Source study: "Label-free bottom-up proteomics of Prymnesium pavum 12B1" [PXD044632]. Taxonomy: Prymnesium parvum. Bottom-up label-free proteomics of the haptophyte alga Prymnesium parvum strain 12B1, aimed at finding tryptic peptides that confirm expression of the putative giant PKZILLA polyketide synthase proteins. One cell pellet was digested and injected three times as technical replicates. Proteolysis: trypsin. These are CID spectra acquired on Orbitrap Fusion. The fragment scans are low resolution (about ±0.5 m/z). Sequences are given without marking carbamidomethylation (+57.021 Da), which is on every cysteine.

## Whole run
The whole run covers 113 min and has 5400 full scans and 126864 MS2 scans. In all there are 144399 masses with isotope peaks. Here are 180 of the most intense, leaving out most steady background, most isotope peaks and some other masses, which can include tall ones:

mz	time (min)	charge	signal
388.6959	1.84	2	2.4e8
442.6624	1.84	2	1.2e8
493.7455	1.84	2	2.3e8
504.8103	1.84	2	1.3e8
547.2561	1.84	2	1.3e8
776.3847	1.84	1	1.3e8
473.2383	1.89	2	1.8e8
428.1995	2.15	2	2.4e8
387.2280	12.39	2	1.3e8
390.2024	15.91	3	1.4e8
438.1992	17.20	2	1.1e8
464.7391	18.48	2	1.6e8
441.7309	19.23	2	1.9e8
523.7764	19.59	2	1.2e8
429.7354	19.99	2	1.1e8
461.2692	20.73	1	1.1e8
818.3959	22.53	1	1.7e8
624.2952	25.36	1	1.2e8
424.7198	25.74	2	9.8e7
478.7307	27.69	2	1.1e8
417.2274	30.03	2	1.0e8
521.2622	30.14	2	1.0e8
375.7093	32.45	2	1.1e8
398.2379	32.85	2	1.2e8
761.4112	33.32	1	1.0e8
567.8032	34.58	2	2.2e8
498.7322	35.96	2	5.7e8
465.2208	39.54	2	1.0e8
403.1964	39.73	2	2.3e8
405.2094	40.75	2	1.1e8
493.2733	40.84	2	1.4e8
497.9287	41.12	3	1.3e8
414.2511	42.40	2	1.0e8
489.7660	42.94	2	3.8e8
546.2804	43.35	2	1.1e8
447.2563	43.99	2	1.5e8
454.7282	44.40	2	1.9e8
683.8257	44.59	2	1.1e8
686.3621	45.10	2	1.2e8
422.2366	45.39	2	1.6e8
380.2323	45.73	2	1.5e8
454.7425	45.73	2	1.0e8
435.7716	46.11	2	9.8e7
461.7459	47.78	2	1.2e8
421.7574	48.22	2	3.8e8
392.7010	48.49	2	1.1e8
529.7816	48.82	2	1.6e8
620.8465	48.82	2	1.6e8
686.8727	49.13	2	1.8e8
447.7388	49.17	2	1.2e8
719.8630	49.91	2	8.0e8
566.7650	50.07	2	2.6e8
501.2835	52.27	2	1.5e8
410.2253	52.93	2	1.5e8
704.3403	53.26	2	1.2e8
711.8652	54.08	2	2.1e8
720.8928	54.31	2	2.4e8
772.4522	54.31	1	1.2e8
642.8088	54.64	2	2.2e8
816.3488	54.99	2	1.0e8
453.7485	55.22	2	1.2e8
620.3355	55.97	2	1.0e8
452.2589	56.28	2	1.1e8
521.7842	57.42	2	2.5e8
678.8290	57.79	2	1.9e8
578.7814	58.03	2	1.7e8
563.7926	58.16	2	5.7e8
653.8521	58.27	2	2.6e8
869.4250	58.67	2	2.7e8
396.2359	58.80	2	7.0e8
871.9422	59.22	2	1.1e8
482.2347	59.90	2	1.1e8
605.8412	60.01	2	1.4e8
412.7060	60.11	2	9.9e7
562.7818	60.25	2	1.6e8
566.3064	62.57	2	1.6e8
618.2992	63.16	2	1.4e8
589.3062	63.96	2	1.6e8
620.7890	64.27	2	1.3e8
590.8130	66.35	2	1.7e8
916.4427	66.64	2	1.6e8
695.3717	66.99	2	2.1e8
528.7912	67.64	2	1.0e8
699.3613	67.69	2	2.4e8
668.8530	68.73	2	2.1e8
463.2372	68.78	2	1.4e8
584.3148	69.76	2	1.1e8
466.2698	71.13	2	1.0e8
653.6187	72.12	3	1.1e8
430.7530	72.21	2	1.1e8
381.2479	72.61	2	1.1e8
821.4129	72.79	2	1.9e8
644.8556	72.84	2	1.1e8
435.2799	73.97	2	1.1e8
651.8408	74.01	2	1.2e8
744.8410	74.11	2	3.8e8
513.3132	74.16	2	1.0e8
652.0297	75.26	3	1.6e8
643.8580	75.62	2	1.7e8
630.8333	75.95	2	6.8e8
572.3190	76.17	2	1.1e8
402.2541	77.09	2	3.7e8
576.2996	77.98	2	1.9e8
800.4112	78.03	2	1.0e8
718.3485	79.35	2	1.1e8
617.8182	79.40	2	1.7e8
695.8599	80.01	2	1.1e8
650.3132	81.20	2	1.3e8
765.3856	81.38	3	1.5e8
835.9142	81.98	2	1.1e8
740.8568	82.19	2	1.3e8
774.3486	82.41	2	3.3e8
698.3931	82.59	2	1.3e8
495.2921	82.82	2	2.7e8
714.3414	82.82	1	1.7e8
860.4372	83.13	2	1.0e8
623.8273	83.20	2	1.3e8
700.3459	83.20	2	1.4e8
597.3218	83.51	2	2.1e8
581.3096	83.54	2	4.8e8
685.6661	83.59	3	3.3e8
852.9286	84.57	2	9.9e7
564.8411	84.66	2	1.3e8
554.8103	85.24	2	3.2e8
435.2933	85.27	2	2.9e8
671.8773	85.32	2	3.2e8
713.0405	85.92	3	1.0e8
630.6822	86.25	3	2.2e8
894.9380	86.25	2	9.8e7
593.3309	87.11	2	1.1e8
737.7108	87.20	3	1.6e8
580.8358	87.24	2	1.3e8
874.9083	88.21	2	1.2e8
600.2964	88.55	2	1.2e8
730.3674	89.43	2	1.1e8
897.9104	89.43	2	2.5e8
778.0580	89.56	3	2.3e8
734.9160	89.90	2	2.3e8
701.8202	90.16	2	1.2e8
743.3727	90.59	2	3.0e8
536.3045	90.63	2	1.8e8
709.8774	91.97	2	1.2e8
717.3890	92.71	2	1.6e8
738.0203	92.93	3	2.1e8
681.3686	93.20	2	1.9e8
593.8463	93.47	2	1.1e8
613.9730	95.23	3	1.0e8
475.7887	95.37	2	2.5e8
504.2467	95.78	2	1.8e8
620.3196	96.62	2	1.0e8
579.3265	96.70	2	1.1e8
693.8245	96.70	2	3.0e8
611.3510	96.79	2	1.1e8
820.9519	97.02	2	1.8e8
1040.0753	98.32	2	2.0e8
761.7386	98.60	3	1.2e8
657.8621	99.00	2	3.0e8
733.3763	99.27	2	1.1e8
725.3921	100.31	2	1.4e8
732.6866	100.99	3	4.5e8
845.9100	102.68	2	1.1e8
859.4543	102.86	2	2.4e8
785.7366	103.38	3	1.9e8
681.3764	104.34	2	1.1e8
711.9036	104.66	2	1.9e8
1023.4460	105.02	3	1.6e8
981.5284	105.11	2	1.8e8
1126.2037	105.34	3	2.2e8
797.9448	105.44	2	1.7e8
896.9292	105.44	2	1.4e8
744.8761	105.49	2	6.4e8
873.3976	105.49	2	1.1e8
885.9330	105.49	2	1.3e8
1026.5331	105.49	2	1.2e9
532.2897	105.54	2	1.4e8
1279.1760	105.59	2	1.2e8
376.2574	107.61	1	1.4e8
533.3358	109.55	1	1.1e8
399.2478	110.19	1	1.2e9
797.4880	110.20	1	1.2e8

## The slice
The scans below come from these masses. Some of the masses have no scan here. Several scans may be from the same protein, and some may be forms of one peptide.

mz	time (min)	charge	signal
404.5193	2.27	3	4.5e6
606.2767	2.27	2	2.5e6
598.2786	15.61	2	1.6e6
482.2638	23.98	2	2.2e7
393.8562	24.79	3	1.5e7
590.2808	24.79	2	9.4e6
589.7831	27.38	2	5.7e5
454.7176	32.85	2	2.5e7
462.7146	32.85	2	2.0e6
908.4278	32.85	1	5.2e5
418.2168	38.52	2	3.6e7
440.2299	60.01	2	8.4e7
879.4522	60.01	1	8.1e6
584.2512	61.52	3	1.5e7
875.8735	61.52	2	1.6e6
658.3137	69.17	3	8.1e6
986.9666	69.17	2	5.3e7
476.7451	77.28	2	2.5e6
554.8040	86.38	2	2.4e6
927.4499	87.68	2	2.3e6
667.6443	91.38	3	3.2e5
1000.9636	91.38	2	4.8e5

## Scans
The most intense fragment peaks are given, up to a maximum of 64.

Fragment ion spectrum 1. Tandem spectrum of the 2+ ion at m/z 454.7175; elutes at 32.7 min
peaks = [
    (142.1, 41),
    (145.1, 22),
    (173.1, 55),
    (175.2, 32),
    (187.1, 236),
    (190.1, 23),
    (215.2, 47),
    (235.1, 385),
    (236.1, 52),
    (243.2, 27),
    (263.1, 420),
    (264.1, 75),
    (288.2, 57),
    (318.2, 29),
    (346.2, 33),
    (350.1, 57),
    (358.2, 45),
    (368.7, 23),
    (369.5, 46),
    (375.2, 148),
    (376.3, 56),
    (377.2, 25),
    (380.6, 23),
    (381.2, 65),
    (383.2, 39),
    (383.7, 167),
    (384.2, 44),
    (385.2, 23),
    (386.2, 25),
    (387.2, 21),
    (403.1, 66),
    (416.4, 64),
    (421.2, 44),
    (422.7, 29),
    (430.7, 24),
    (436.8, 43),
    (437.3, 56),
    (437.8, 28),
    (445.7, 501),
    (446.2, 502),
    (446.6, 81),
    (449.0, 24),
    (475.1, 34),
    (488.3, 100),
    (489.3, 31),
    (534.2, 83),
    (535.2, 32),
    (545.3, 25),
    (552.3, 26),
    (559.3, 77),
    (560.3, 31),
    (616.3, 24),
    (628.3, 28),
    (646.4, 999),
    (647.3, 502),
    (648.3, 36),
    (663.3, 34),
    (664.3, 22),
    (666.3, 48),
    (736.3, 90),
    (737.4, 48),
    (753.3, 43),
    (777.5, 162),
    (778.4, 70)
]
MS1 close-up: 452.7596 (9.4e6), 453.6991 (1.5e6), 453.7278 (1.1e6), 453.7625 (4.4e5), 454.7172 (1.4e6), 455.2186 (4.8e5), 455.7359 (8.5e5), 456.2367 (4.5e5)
Explained peaks:
mz,ion
235.1,a2
243.2,y2-H2O
263.1,b2
318.2,y3
350.1,b3
358.2,y4-NH3
375.2,y4
403.1,b4-H2O
421.2,b4
445.7,precursor-H2O++
488.3,y5
489.3,y5 M+1
534.2,b5
535.2,b5 M+1
559.3,y6
560.3,y6 M+1
628.3,y7-H2O
646.4,y7
647.3,y7 M+1
648.3,b7
777.5,y8
778.4,y8 M+1
Peptide matches:
- MMSALGGNK: 99%

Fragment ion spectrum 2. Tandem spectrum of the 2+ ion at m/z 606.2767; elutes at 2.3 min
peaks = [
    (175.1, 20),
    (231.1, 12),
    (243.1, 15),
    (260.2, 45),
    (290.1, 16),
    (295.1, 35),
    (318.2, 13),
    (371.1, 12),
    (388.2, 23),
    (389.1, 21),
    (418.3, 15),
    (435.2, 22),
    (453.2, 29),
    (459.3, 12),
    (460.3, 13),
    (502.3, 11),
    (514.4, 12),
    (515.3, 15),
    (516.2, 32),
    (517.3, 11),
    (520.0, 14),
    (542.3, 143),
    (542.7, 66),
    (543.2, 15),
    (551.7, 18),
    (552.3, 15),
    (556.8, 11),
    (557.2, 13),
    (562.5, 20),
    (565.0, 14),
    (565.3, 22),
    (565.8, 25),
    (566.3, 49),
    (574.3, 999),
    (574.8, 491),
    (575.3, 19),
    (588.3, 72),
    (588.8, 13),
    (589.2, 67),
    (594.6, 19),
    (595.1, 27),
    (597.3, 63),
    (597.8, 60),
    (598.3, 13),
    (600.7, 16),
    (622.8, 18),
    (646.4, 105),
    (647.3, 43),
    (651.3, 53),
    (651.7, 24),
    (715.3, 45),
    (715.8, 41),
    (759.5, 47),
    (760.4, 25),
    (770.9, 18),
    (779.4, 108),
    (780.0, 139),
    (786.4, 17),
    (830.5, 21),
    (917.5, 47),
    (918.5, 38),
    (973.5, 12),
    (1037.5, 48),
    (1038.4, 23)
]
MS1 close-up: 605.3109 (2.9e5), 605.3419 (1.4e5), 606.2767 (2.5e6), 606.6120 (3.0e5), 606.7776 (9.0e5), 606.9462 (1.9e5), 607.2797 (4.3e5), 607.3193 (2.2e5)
Explained peaks:
mz,ion
175.1,y1
295.1,b2
435.2,b4-H2O
453.2,b4
566.3,b5
597.3,precursor-H2O++
646.4,y6
647.3,y6 M+1
759.5,y7
760.4,y7 M+1
830.5,y8
917.5,y9
1037.5,b10
1038.4,b10 M+1
Peptide matches:
- M(+15.99)M(+15.99)SALGGNKDR: 99%

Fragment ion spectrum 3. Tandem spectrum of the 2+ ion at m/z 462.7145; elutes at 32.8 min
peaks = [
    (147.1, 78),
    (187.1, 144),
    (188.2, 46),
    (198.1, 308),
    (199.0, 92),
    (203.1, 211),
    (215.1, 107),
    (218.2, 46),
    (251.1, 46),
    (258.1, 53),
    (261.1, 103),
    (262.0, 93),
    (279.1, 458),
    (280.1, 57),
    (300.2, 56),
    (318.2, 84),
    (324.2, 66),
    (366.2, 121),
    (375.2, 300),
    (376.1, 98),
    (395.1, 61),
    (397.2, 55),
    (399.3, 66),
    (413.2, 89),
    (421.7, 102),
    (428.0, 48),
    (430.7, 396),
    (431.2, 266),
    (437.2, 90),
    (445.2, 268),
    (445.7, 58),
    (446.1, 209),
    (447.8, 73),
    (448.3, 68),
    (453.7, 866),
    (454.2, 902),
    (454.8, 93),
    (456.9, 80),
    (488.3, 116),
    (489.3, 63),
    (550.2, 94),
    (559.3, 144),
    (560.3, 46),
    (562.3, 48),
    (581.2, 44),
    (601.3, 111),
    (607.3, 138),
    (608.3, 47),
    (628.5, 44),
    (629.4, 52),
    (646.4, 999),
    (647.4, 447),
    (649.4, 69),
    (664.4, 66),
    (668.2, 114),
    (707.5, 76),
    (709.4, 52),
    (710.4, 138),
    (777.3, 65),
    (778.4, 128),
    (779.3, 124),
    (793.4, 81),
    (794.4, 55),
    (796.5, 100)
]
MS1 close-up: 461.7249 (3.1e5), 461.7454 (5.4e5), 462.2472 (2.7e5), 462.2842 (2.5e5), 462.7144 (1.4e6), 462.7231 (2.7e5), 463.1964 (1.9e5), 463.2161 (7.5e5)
Relative to scan 1, the neutral mass is about 15.99 Da heavier. Recurring here: scan 1's y3, y4, y5, y6 and y7. Shifted by that mass: scan 1's b2 to 279.1, b3 to 366.2, b4 to 437.2, b5 to 550.2, b7 to 664.4.
Explained peaks:
mz,ion
147.1,y1
251.1,a2
261.1,b2-H2O or y2
279.1,b2
300.2,y3-H2O
318.2,y3
366.2,b3
375.2,y4
376.1,y4 M+1
397.2,y8++
437.2,b4
454.2,precursor-H2O++
488.3,y5
550.2,b5
559.3,y6
560.3,y6 M+1
607.3,b6
608.3,b6 M+1
629.4,y7-NH3
646.4,y7
647.4,y7 M+1
664.4,b7
778.4,b8
793.4,y8
Peptide matches:
- MM(+15.99)SALGGNK: 95%

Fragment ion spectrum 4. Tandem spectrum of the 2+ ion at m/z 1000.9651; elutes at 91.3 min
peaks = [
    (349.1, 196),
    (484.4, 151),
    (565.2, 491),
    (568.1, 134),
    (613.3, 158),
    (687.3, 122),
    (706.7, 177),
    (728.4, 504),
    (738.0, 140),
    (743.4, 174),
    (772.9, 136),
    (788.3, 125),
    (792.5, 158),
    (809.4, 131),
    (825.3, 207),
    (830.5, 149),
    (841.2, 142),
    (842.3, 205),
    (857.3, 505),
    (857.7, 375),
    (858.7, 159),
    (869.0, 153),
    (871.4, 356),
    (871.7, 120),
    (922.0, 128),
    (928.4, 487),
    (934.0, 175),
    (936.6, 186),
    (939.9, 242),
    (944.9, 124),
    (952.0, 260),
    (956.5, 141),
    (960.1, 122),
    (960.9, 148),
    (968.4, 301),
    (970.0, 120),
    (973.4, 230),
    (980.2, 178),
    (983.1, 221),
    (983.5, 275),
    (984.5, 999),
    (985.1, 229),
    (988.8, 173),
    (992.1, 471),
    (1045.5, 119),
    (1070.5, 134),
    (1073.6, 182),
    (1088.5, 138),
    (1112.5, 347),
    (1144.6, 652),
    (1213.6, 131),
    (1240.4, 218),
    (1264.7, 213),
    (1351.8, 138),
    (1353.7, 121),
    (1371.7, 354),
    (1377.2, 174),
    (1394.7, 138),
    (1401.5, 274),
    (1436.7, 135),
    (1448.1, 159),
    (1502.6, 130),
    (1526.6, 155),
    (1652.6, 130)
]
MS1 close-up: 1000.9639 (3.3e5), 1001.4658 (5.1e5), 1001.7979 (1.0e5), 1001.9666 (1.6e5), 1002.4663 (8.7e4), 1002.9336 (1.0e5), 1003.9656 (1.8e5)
Explained peaks:
mz,ion
349.1,y3
484.4,b5-H2O
565.2,y5
613.3,b6-NH3
687.3,b7
728.4,y6
788.3,b8
857.3,y7
871.4,b9-H2O
928.4,y8
984.5,b10-H2O
992.1,precursor-H2O++
1073.6,b11
1112.5,y10
1144.6,b12
1213.6,y11
1353.7,y13-H2O
1371.7,y13
1436.7,b14
1652.6,b16
Peptide matches:
- (+27.99)-LSATTQGTTLAAEYDTDSK: 85%

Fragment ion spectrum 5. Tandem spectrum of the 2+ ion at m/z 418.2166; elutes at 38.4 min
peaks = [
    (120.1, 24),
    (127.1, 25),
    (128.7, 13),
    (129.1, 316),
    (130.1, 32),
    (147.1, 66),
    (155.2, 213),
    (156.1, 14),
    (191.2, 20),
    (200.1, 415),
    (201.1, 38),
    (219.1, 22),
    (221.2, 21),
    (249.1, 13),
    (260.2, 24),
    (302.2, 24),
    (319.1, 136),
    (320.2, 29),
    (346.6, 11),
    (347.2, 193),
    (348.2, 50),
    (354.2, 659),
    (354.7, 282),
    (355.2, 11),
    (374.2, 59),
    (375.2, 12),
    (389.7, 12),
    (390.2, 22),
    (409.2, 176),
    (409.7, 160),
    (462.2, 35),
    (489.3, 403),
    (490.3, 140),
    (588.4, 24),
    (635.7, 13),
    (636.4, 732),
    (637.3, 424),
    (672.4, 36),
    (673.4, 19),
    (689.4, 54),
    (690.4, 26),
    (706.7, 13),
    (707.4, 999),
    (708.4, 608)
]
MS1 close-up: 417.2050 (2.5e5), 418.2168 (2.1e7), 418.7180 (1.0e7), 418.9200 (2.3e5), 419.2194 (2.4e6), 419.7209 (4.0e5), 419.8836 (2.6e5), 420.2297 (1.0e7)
Explained peaks:
mz,ion
120.1,imm F
129.1,b2
147.1,y1
200.1,b3
260.2,y2
319.1,y5++ or a4
347.2,b4
354.2,y6++
374.2,y3
375.2,y3 M+1
409.2,precursor-H2O++
462.2,b5
489.3,y4
490.3,y4 M+1
636.4,y5
672.4,b7-NH3
673.4,b7-NH3 M+1
707.4,y6
Peptide matches:
- GAAFDNIK: 99%

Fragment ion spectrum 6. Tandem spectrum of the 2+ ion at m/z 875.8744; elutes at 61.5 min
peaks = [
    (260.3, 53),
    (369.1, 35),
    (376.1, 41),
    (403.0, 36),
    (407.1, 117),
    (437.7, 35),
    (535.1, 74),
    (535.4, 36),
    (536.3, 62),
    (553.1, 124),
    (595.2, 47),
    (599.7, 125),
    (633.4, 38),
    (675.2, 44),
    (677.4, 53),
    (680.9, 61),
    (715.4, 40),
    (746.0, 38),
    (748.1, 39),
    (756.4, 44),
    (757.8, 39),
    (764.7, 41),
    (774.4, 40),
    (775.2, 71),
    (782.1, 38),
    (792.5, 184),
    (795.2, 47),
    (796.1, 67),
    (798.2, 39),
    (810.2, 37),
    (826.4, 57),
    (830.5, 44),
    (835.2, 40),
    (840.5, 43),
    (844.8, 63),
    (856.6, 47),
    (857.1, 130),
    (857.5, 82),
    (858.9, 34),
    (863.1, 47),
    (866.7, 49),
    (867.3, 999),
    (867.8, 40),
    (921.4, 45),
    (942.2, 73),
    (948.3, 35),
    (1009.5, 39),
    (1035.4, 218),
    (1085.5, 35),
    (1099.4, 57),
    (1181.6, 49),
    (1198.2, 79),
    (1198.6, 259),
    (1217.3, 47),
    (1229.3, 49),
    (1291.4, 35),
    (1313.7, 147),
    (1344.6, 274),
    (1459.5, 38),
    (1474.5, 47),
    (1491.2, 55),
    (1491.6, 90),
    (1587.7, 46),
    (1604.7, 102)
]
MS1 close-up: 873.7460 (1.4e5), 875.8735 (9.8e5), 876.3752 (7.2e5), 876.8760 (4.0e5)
Explained peaks:
mz,ion
260.3,y2
407.1,y3
535.1,b4-H2O
553.1,b4
599.7,y9++
774.4,y6-H2O
792.5,y6
796.1,y12++
867.3,precursor-H2O++
921.4,y7
942.2,b7-NH3
1035.4,y8
1181.6,y9-NH3
1198.6,y9
1229.3,b9
1313.7,y10
1344.6,b10
1474.5,b11-NH3
1491.6,b11
1587.7,b12-NH3
1604.7,b12
Peptide matches:
- CNYDYNENRDFLK: 99%

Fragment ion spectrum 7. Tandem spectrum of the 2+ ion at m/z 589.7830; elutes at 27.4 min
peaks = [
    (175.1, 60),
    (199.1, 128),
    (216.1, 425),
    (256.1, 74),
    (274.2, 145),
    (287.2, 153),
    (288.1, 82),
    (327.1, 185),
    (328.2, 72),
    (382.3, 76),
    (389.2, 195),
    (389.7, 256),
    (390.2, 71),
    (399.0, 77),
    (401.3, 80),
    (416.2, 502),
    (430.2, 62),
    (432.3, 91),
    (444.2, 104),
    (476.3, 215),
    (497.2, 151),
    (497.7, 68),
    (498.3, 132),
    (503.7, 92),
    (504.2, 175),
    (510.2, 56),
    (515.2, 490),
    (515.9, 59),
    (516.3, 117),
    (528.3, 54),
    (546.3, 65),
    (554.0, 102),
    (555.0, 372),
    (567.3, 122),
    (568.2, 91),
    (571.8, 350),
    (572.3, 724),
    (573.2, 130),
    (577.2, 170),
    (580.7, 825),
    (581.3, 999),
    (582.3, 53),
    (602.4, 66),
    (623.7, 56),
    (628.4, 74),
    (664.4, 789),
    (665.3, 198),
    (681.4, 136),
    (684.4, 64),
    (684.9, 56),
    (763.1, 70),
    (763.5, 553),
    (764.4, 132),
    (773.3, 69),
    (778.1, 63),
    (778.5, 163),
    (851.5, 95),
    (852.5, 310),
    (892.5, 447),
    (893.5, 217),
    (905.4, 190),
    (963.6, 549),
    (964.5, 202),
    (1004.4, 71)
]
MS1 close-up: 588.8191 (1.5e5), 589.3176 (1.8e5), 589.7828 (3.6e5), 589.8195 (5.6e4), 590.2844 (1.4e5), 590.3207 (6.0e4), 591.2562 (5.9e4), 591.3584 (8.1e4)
Explained peaks:
mz,ion
175.1,y1
199.1,b2-NH3
216.1,b2
256.1,y2-H2O
274.2,y2
287.2,b3
382.3,y7++
389.2,y3
416.2,b4
476.3,y4
497.2,b5-H2O
515.2,b5
577.2,y5
580.7,precursor-H2O++
602.4,b6
664.4,y6
665.3,y6 M+1
763.5,y7
764.4,y7 M+1
773.3,b8-NH3
892.5,y8
893.5,y8 M+1
905.4,b9
963.6,y9
964.5,y9 M+1
1004.4,b10
Peptide matches:
- NTAEVSTSDVR: 99%

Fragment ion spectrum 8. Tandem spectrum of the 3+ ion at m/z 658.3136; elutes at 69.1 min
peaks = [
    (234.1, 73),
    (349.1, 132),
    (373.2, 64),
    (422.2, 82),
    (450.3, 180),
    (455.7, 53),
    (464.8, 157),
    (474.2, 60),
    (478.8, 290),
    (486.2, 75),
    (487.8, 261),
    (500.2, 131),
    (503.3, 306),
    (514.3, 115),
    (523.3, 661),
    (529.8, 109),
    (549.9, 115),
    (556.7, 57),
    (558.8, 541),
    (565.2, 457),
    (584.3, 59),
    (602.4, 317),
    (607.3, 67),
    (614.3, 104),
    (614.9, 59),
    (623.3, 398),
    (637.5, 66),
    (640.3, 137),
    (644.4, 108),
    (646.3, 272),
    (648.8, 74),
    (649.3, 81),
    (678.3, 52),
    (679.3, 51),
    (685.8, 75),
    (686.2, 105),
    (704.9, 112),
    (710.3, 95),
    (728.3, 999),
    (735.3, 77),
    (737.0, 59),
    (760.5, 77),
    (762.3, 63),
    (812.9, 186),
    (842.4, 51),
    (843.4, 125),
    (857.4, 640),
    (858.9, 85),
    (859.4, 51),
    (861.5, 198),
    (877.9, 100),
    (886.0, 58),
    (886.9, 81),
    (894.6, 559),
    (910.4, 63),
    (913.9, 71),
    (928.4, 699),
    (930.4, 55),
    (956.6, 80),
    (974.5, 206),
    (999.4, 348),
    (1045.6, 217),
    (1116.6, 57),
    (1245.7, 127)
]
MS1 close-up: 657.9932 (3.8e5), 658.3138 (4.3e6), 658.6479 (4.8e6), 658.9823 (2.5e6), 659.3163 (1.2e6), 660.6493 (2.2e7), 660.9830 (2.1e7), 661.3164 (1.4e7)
Against scan 4, this peptide measures about 28.00 Da lighter. The peaks in common include scan 4's y3, y5, y6, y7 and y8. Moved by the same mass: that scan's b8 to 760.5, b11 to 1045.6, b12 to 1116.6.
Explained peaks:
mz,ion
234.1,y2
349.1,y3
373.2,b4
422.2,b9-H2O++
450.3,y4
464.8,y8++
474.2,b5
478.8,b10-H2O++
487.8,b10++
500.2,y9++
514.3,b11-H2O++
523.3,b11++
549.9,b12-H2O++
556.7,y10++
558.8,b12++
565.2,y5
584.3,b6-H2O
602.4,b6
607.3,y11++
614.3,b13-H2O++
623.3,b13++
686.2,y13++
704.9,b14++
710.3,y6-H2O
728.3,y6
760.5,b8
762.3,b15++
812.9,b16++
842.4,y16-H2O++
857.4,y7
861.5,b9
877.9,y17-H2O++
886.9,y17++
910.4,y8-H2O
913.9,b18++
928.4,y8
930.4,y18++
956.6,b10-H2O
974.5,b10
999.4,y9
1045.6,b11
1116.6,b12
1245.7,b13
Peptide matches:
- LSATTQGTTLAAEYDTDSK: 99%

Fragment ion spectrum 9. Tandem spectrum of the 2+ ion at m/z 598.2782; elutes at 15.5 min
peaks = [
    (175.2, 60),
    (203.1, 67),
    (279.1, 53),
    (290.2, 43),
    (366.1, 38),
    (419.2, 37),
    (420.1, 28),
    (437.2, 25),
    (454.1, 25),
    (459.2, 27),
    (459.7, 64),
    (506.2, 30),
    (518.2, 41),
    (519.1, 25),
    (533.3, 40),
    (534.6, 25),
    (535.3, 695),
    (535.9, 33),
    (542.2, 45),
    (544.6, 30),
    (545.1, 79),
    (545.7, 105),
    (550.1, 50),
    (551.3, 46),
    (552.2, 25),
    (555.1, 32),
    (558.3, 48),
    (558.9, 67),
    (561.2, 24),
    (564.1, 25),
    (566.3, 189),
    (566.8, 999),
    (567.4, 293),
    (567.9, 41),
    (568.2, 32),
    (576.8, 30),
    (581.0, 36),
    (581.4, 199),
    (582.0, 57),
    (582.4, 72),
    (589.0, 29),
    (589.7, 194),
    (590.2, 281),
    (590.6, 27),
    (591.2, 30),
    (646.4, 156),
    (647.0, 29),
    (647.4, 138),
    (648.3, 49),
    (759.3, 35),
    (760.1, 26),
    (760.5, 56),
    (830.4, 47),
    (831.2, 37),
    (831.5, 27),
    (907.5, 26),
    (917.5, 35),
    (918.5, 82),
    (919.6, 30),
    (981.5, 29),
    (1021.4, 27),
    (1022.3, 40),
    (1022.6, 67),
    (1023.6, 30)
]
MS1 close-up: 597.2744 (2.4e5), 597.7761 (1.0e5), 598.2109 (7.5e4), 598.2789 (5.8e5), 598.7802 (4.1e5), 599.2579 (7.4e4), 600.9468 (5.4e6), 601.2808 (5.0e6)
Relative to scan 2, this peptide measures about 16.00 Da lighter. Recurring here: that scan's y1, y6, y7, y8 and y9. Moved by the same mass: that scan's b2 to 279.1, b4 to 437.2, b10 to 1021.4.
Explained peaks:
mz,ion
175.2,y1
279.1,b2
290.2,y2
366.1,b3
419.2,b4-H2O
437.2,b4
646.4,y6
759.3,y7
830.4,y8
917.5,y9
1021.4,b10
Peptide matches:
- M(+15.99)MSALGGNKDR: 75%
- MM(+15.99)SALGGNKDR: 15%
The doubt is over which residue is modified.

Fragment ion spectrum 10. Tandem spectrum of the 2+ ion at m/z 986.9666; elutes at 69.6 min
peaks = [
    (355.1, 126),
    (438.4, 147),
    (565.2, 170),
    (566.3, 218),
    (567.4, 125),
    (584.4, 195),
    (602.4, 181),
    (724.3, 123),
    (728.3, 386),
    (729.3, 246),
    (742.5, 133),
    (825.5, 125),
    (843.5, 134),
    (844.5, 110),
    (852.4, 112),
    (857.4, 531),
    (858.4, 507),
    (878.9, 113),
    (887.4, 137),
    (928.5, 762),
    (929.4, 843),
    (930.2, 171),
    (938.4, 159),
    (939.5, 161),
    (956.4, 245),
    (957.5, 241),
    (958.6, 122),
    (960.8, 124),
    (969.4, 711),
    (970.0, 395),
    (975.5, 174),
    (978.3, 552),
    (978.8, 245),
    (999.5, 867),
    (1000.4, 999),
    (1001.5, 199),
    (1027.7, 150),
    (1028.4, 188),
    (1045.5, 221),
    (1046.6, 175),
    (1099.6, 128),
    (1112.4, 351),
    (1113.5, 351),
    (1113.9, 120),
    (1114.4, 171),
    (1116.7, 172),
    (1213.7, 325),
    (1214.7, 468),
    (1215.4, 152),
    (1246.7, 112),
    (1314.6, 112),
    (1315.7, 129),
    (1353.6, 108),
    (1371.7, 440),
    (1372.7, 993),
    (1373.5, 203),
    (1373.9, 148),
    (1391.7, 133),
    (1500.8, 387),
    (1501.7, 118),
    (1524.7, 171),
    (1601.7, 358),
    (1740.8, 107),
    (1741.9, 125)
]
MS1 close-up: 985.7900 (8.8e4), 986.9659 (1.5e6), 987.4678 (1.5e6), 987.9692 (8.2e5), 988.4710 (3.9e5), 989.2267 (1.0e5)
The same neutral mass as scan 8, in a different charge state. Shared peaks include that scan's b6, b11, b12, y5, y6, y7, y8 and y9.
Explained peaks:
mz,ion
355.1,b4-H2O
565.2,y5
584.4,b6-H2O
602.4,b6
728.3,y6
742.5,b8-H2O
843.5,b9-H2O
857.4,y7
928.5,y8
978.3,precursor-H2O++
999.5,y9
1027.7,b11-H2O
1028.4,b11-NH3
1045.5,b11
1046.6,b11 M+1
1099.6,b12-NH3
1112.4,y10
1116.7,b12
1213.7,y11
1314.6,y12
1353.6,y13-H2O
1371.7,y13
1391.7,b14-NH3
Peptide matches:
- LSATTQGTTLAAEYDTDSK: 99%

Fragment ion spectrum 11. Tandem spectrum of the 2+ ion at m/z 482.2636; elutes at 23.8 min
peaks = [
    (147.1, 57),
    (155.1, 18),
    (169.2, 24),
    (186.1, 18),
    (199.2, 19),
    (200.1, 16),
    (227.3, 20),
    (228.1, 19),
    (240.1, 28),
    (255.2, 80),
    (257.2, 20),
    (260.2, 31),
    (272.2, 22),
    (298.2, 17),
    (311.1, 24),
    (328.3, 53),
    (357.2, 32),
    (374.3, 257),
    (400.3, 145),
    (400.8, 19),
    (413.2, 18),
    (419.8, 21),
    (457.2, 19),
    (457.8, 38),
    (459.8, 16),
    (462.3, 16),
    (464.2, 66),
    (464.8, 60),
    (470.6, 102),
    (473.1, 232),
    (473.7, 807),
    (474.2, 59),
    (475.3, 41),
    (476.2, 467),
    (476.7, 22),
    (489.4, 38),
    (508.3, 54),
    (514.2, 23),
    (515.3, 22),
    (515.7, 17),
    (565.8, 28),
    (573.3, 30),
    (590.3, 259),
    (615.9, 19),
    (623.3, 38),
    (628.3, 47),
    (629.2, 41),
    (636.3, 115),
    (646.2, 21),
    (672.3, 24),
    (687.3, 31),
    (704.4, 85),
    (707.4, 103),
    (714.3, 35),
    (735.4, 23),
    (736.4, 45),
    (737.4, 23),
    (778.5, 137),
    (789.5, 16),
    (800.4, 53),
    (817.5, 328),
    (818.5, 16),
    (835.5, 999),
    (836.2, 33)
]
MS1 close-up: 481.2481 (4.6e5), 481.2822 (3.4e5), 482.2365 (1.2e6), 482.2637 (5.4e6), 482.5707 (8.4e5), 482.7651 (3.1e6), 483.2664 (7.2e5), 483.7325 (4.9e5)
Against scan 5, this peptide measures about 128.09 Da heavier. Shared peaks include that scan's y1, y2, y3, y4, y5 and y6. Moved by the same mass: that scan's b3 to 328.3 (b4 here), b4 to 475.3 (b5 here), b5 to 590.3 (b6 here).
Explained peaks:
mz,ion
147.1,y1
169.2,b2-NH3
240.1,b3-NH3
260.2,y2
311.1,b4-NH3
328.3,b4
357.2,y3-NH3
374.3,y3
400.3,b8-H2O++
473.7,precursor-H2O++
475.3,b5
489.4,y4
573.3,b6-NH3
590.3,b6
636.3,y5
687.3,b7-NH3
704.4,b7
707.4,y6
778.5,y7
800.4,b8-NH3
817.5,b8
835.5,y8
Peptide matches:
- KGAAFDNIK: 99%

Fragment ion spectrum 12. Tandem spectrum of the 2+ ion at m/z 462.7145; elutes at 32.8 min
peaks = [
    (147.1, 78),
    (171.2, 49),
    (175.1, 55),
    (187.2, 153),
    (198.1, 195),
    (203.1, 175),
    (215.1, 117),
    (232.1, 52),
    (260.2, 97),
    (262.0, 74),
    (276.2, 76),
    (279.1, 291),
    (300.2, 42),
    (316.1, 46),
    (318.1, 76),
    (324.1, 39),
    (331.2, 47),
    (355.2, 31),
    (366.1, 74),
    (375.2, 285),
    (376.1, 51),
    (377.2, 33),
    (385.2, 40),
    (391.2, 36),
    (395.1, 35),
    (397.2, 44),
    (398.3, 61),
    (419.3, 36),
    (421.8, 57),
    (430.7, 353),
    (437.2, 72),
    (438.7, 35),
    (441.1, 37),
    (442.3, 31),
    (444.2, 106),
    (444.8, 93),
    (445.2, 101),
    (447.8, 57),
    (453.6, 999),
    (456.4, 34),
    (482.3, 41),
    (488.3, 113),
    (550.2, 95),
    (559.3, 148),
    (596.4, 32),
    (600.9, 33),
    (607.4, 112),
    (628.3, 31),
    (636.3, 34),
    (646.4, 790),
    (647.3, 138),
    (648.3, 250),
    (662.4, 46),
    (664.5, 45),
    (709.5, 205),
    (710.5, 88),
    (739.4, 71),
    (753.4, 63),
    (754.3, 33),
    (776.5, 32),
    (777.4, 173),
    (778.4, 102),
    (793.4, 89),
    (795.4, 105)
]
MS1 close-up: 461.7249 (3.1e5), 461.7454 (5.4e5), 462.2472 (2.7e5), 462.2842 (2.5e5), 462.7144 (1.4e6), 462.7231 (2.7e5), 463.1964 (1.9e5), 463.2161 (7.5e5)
The same precursor as scan 3 and at about the same time. Shared peaks include that scan's y1, y3, y4, y5, y6, y7, y8 and y8++.
Explained peaks:
mz,ion
147.1,y1
279.1,b2
300.2,y3-H2O
318.1,y3
366.1,b3
375.2,y4
376.1,y4 M+1
397.2,y8++
437.2,b4
453.6,precursor-H2O++
488.3,y5
550.2,b5
559.3,y6
628.3,y7-H2O
636.3,a7
646.4,y7
647.3,y7 M+1
793.4,y8
Peptide matches:
- MM(+15.99)SALGGNK: 95%

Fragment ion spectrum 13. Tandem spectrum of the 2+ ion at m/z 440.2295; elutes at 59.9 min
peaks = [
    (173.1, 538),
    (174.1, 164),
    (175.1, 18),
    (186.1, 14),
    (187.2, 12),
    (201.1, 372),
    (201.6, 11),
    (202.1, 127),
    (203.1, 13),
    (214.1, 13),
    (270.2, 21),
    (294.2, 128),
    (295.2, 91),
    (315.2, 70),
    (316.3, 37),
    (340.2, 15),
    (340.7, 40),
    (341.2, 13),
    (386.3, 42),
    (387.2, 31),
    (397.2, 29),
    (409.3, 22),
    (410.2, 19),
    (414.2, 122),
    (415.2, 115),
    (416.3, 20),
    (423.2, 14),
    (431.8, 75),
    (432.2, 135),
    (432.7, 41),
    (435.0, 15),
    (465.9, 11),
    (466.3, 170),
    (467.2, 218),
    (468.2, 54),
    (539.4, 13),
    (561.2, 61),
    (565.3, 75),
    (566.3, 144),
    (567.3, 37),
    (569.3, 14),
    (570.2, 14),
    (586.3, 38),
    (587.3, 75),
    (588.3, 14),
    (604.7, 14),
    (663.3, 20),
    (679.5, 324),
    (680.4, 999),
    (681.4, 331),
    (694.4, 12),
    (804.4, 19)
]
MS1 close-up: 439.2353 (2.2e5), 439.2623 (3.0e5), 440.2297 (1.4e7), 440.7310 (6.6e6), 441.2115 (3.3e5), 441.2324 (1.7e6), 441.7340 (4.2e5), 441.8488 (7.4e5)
Explained peaks:
mz,ion
173.1,a2
201.1,b2
294.2,y2
315.2,b3
386.3,a4
397.2,b4-NH3
409.3,y3
414.2,b4
466.3,y4
565.3,y5
586.3,b6
679.5,y6
Peptide matches:
- SLNVGDFK: 99%

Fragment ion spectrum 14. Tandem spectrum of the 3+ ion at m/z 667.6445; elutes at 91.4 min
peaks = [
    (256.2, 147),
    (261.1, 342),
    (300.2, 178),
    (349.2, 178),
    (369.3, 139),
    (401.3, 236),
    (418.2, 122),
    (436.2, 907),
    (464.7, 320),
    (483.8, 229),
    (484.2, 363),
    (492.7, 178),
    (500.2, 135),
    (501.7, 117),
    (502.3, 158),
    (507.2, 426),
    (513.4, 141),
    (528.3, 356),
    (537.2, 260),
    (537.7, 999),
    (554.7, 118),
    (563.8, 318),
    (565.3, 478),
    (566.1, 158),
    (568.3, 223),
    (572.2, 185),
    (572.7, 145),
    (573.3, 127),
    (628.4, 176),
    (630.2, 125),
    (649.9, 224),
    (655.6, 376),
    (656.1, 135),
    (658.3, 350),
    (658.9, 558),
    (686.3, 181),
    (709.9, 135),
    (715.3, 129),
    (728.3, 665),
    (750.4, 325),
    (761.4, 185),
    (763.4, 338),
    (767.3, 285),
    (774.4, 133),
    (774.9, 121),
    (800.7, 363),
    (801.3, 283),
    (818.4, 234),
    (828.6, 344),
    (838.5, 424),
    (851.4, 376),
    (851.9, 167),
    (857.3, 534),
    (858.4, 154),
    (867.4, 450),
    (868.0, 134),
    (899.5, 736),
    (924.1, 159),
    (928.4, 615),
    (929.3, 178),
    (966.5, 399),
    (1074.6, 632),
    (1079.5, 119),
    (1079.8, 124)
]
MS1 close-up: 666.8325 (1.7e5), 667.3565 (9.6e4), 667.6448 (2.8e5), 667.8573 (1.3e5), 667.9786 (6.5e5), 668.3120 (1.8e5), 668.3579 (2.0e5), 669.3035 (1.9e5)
Same neutral mass as scan 4, in a different charge state and at about the same time. The peaks in common include that scan's y3, y5, y6, y7 and y8.
Explained peaks:
mz,ion
300.2,b3
349.2,y3
401.3,b4
436.2,b9-H2O++
464.7,y8++
484.2,b5-H2O
500.2,y9++
501.7,b10++
502.3,b5
528.3,b11-H2O++
537.7,b11++
563.8,b12-H2O++
565.3,y5
566.1,y5 M+1
572.7,b12++
628.4,b13-H2O++
630.2,b6
658.3,y12++
686.3,y13++
709.9,b14-H2O++
728.3,y6
750.4,y14++
767.3,b15-H2O++
800.7,y15++
851.4,y16++
857.3,y7
858.4,y7 M+1
928.4,y8
929.3,y8 M+1
Peptide matches:
- (+27.99)-LSATTQGTTLAAEYDTDSK: 85%

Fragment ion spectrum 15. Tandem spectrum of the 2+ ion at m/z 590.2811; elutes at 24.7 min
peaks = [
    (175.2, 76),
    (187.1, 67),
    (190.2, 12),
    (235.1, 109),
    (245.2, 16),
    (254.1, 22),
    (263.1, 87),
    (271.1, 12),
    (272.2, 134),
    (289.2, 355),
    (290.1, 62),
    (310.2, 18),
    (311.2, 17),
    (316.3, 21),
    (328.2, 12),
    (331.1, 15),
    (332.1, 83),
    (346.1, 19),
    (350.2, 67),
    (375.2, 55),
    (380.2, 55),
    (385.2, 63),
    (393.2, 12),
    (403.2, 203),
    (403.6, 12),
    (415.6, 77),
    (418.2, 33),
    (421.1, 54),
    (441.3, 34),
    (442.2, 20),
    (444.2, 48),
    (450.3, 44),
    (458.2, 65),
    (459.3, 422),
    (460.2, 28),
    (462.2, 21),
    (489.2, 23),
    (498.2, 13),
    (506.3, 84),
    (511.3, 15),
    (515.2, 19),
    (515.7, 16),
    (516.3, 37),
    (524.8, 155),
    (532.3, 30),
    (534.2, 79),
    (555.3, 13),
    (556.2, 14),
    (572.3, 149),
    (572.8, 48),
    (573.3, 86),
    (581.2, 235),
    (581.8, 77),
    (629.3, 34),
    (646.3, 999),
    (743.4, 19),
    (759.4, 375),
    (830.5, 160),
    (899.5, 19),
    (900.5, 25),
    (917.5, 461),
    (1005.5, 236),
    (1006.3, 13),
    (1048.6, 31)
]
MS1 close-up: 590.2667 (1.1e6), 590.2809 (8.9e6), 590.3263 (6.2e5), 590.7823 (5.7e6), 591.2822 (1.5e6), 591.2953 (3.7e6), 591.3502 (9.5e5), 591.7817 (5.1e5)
Against scan 2, this peptide measures about 31.99 Da lighter. The peaks in common include that scan's y1, y6, y7, y8 and y9. Moved by the same mass: scan 2's b2 to 263.1, b4 to 421.1, b5 to 534.2, b10 to 1005.5.
Explained peaks:
mz,ion
175.2,y1
235.1,a2
263.1,b2
272.2,y2-H2O
290.1,y2
332.1,b3-H2O
350.2,b3
380.2,y7++
403.2,b4-H2O
418.2,y3
421.1,b4
450.3,y9-H2O++
459.3,y9++
506.3,a5
516.3,b5-H2O
524.8,y10++
532.3,y4
534.2,b5
572.3,y5-NH3
581.2,precursor-H2O++
629.3,y6-NH3
646.3,y6
759.4,y7
830.5,y8
900.5,y9-NH3
917.5,y9
1005.5,b10
1006.3,b10 M+1
1048.6,y10
Peptide matches:
- MMSALGGNKDR: 99%

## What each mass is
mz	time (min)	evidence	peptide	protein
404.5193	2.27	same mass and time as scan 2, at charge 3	M(+15.99)M(+15.99)SALGGNKDR	Uncharacterized protein (A0AB34K2I1)
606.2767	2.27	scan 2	M(+15.99)M(+15.99)SALGGNKDR	Uncharacterized protein (A0AB34K2I1)
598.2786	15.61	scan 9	M(+15.99)MSALGGNKDR (site uncertain)	Uncharacterized protein (A0AB34K2I1)
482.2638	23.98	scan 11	KGAAFDNIK	Uncharacterized protein (A0AB34K2I1)
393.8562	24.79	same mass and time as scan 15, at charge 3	MMSALGGNKDR	Uncharacterized protein (A0AB34K2I1)
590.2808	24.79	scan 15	MMSALGGNKDR	Uncharacterized protein (A0AB34K2I1)
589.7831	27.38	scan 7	NTAEVSTSDVR	Uncharacterized protein (A0AB34K2I1)
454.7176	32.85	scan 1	MMSALGGNK	Uncharacterized protein (A0AB34K2I1)
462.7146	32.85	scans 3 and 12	MM(+15.99)SALGGNK	Uncharacterized protein (A0AB34K2I1)
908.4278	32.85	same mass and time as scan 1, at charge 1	MMSALGGNK	Uncharacterized protein (A0AB34K2I1)
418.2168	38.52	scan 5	GAAFDNIK	Uncharacterized protein (A0AB34K2I1)
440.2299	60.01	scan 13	SLNVGDFK	Uncharacterized protein (A0AB34K2I1)
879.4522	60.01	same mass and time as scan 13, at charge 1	SLNVGDFK	Uncharacterized protein (A0AB34K2I1)
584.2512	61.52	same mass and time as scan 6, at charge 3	CNYDYNENRDFLK	Uncharacterized protein (A0AB34K2I1)
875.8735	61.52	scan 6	CNYDYNENRDFLK	Uncharacterized protein (A0AB34K2I1)
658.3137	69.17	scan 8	LSATTQGTTLAAEYDTDSK	Uncharacterized protein (A0AB34K2I1)
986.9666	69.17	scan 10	LSATTQGTTLAAEYDTDSK	Uncharacterized protein (A0AB34K2I1)
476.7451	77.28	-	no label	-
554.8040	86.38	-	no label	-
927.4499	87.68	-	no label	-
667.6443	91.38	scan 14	(+27.99)-LSATTQGTTLAAEYDTDSK	Uncharacterized protein (A0AB34K2I1)
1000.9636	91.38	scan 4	(+27.99)-LSATTQGTTLAAEYDTDSK	Uncharacterized protein (A0AB34K2I1)

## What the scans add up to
- Scans 1, 2, 3, 4, 5, 6, 7, 8, 9, 10, 11, 12, 13, 14 and 15: 8 peptides of Uncharacterized protein (AB1Y20_008974, A0AB34K2I1). These scans cover residues 16-35, 41-48, 53-65, 100-118 and 152-162 of its 245 residues.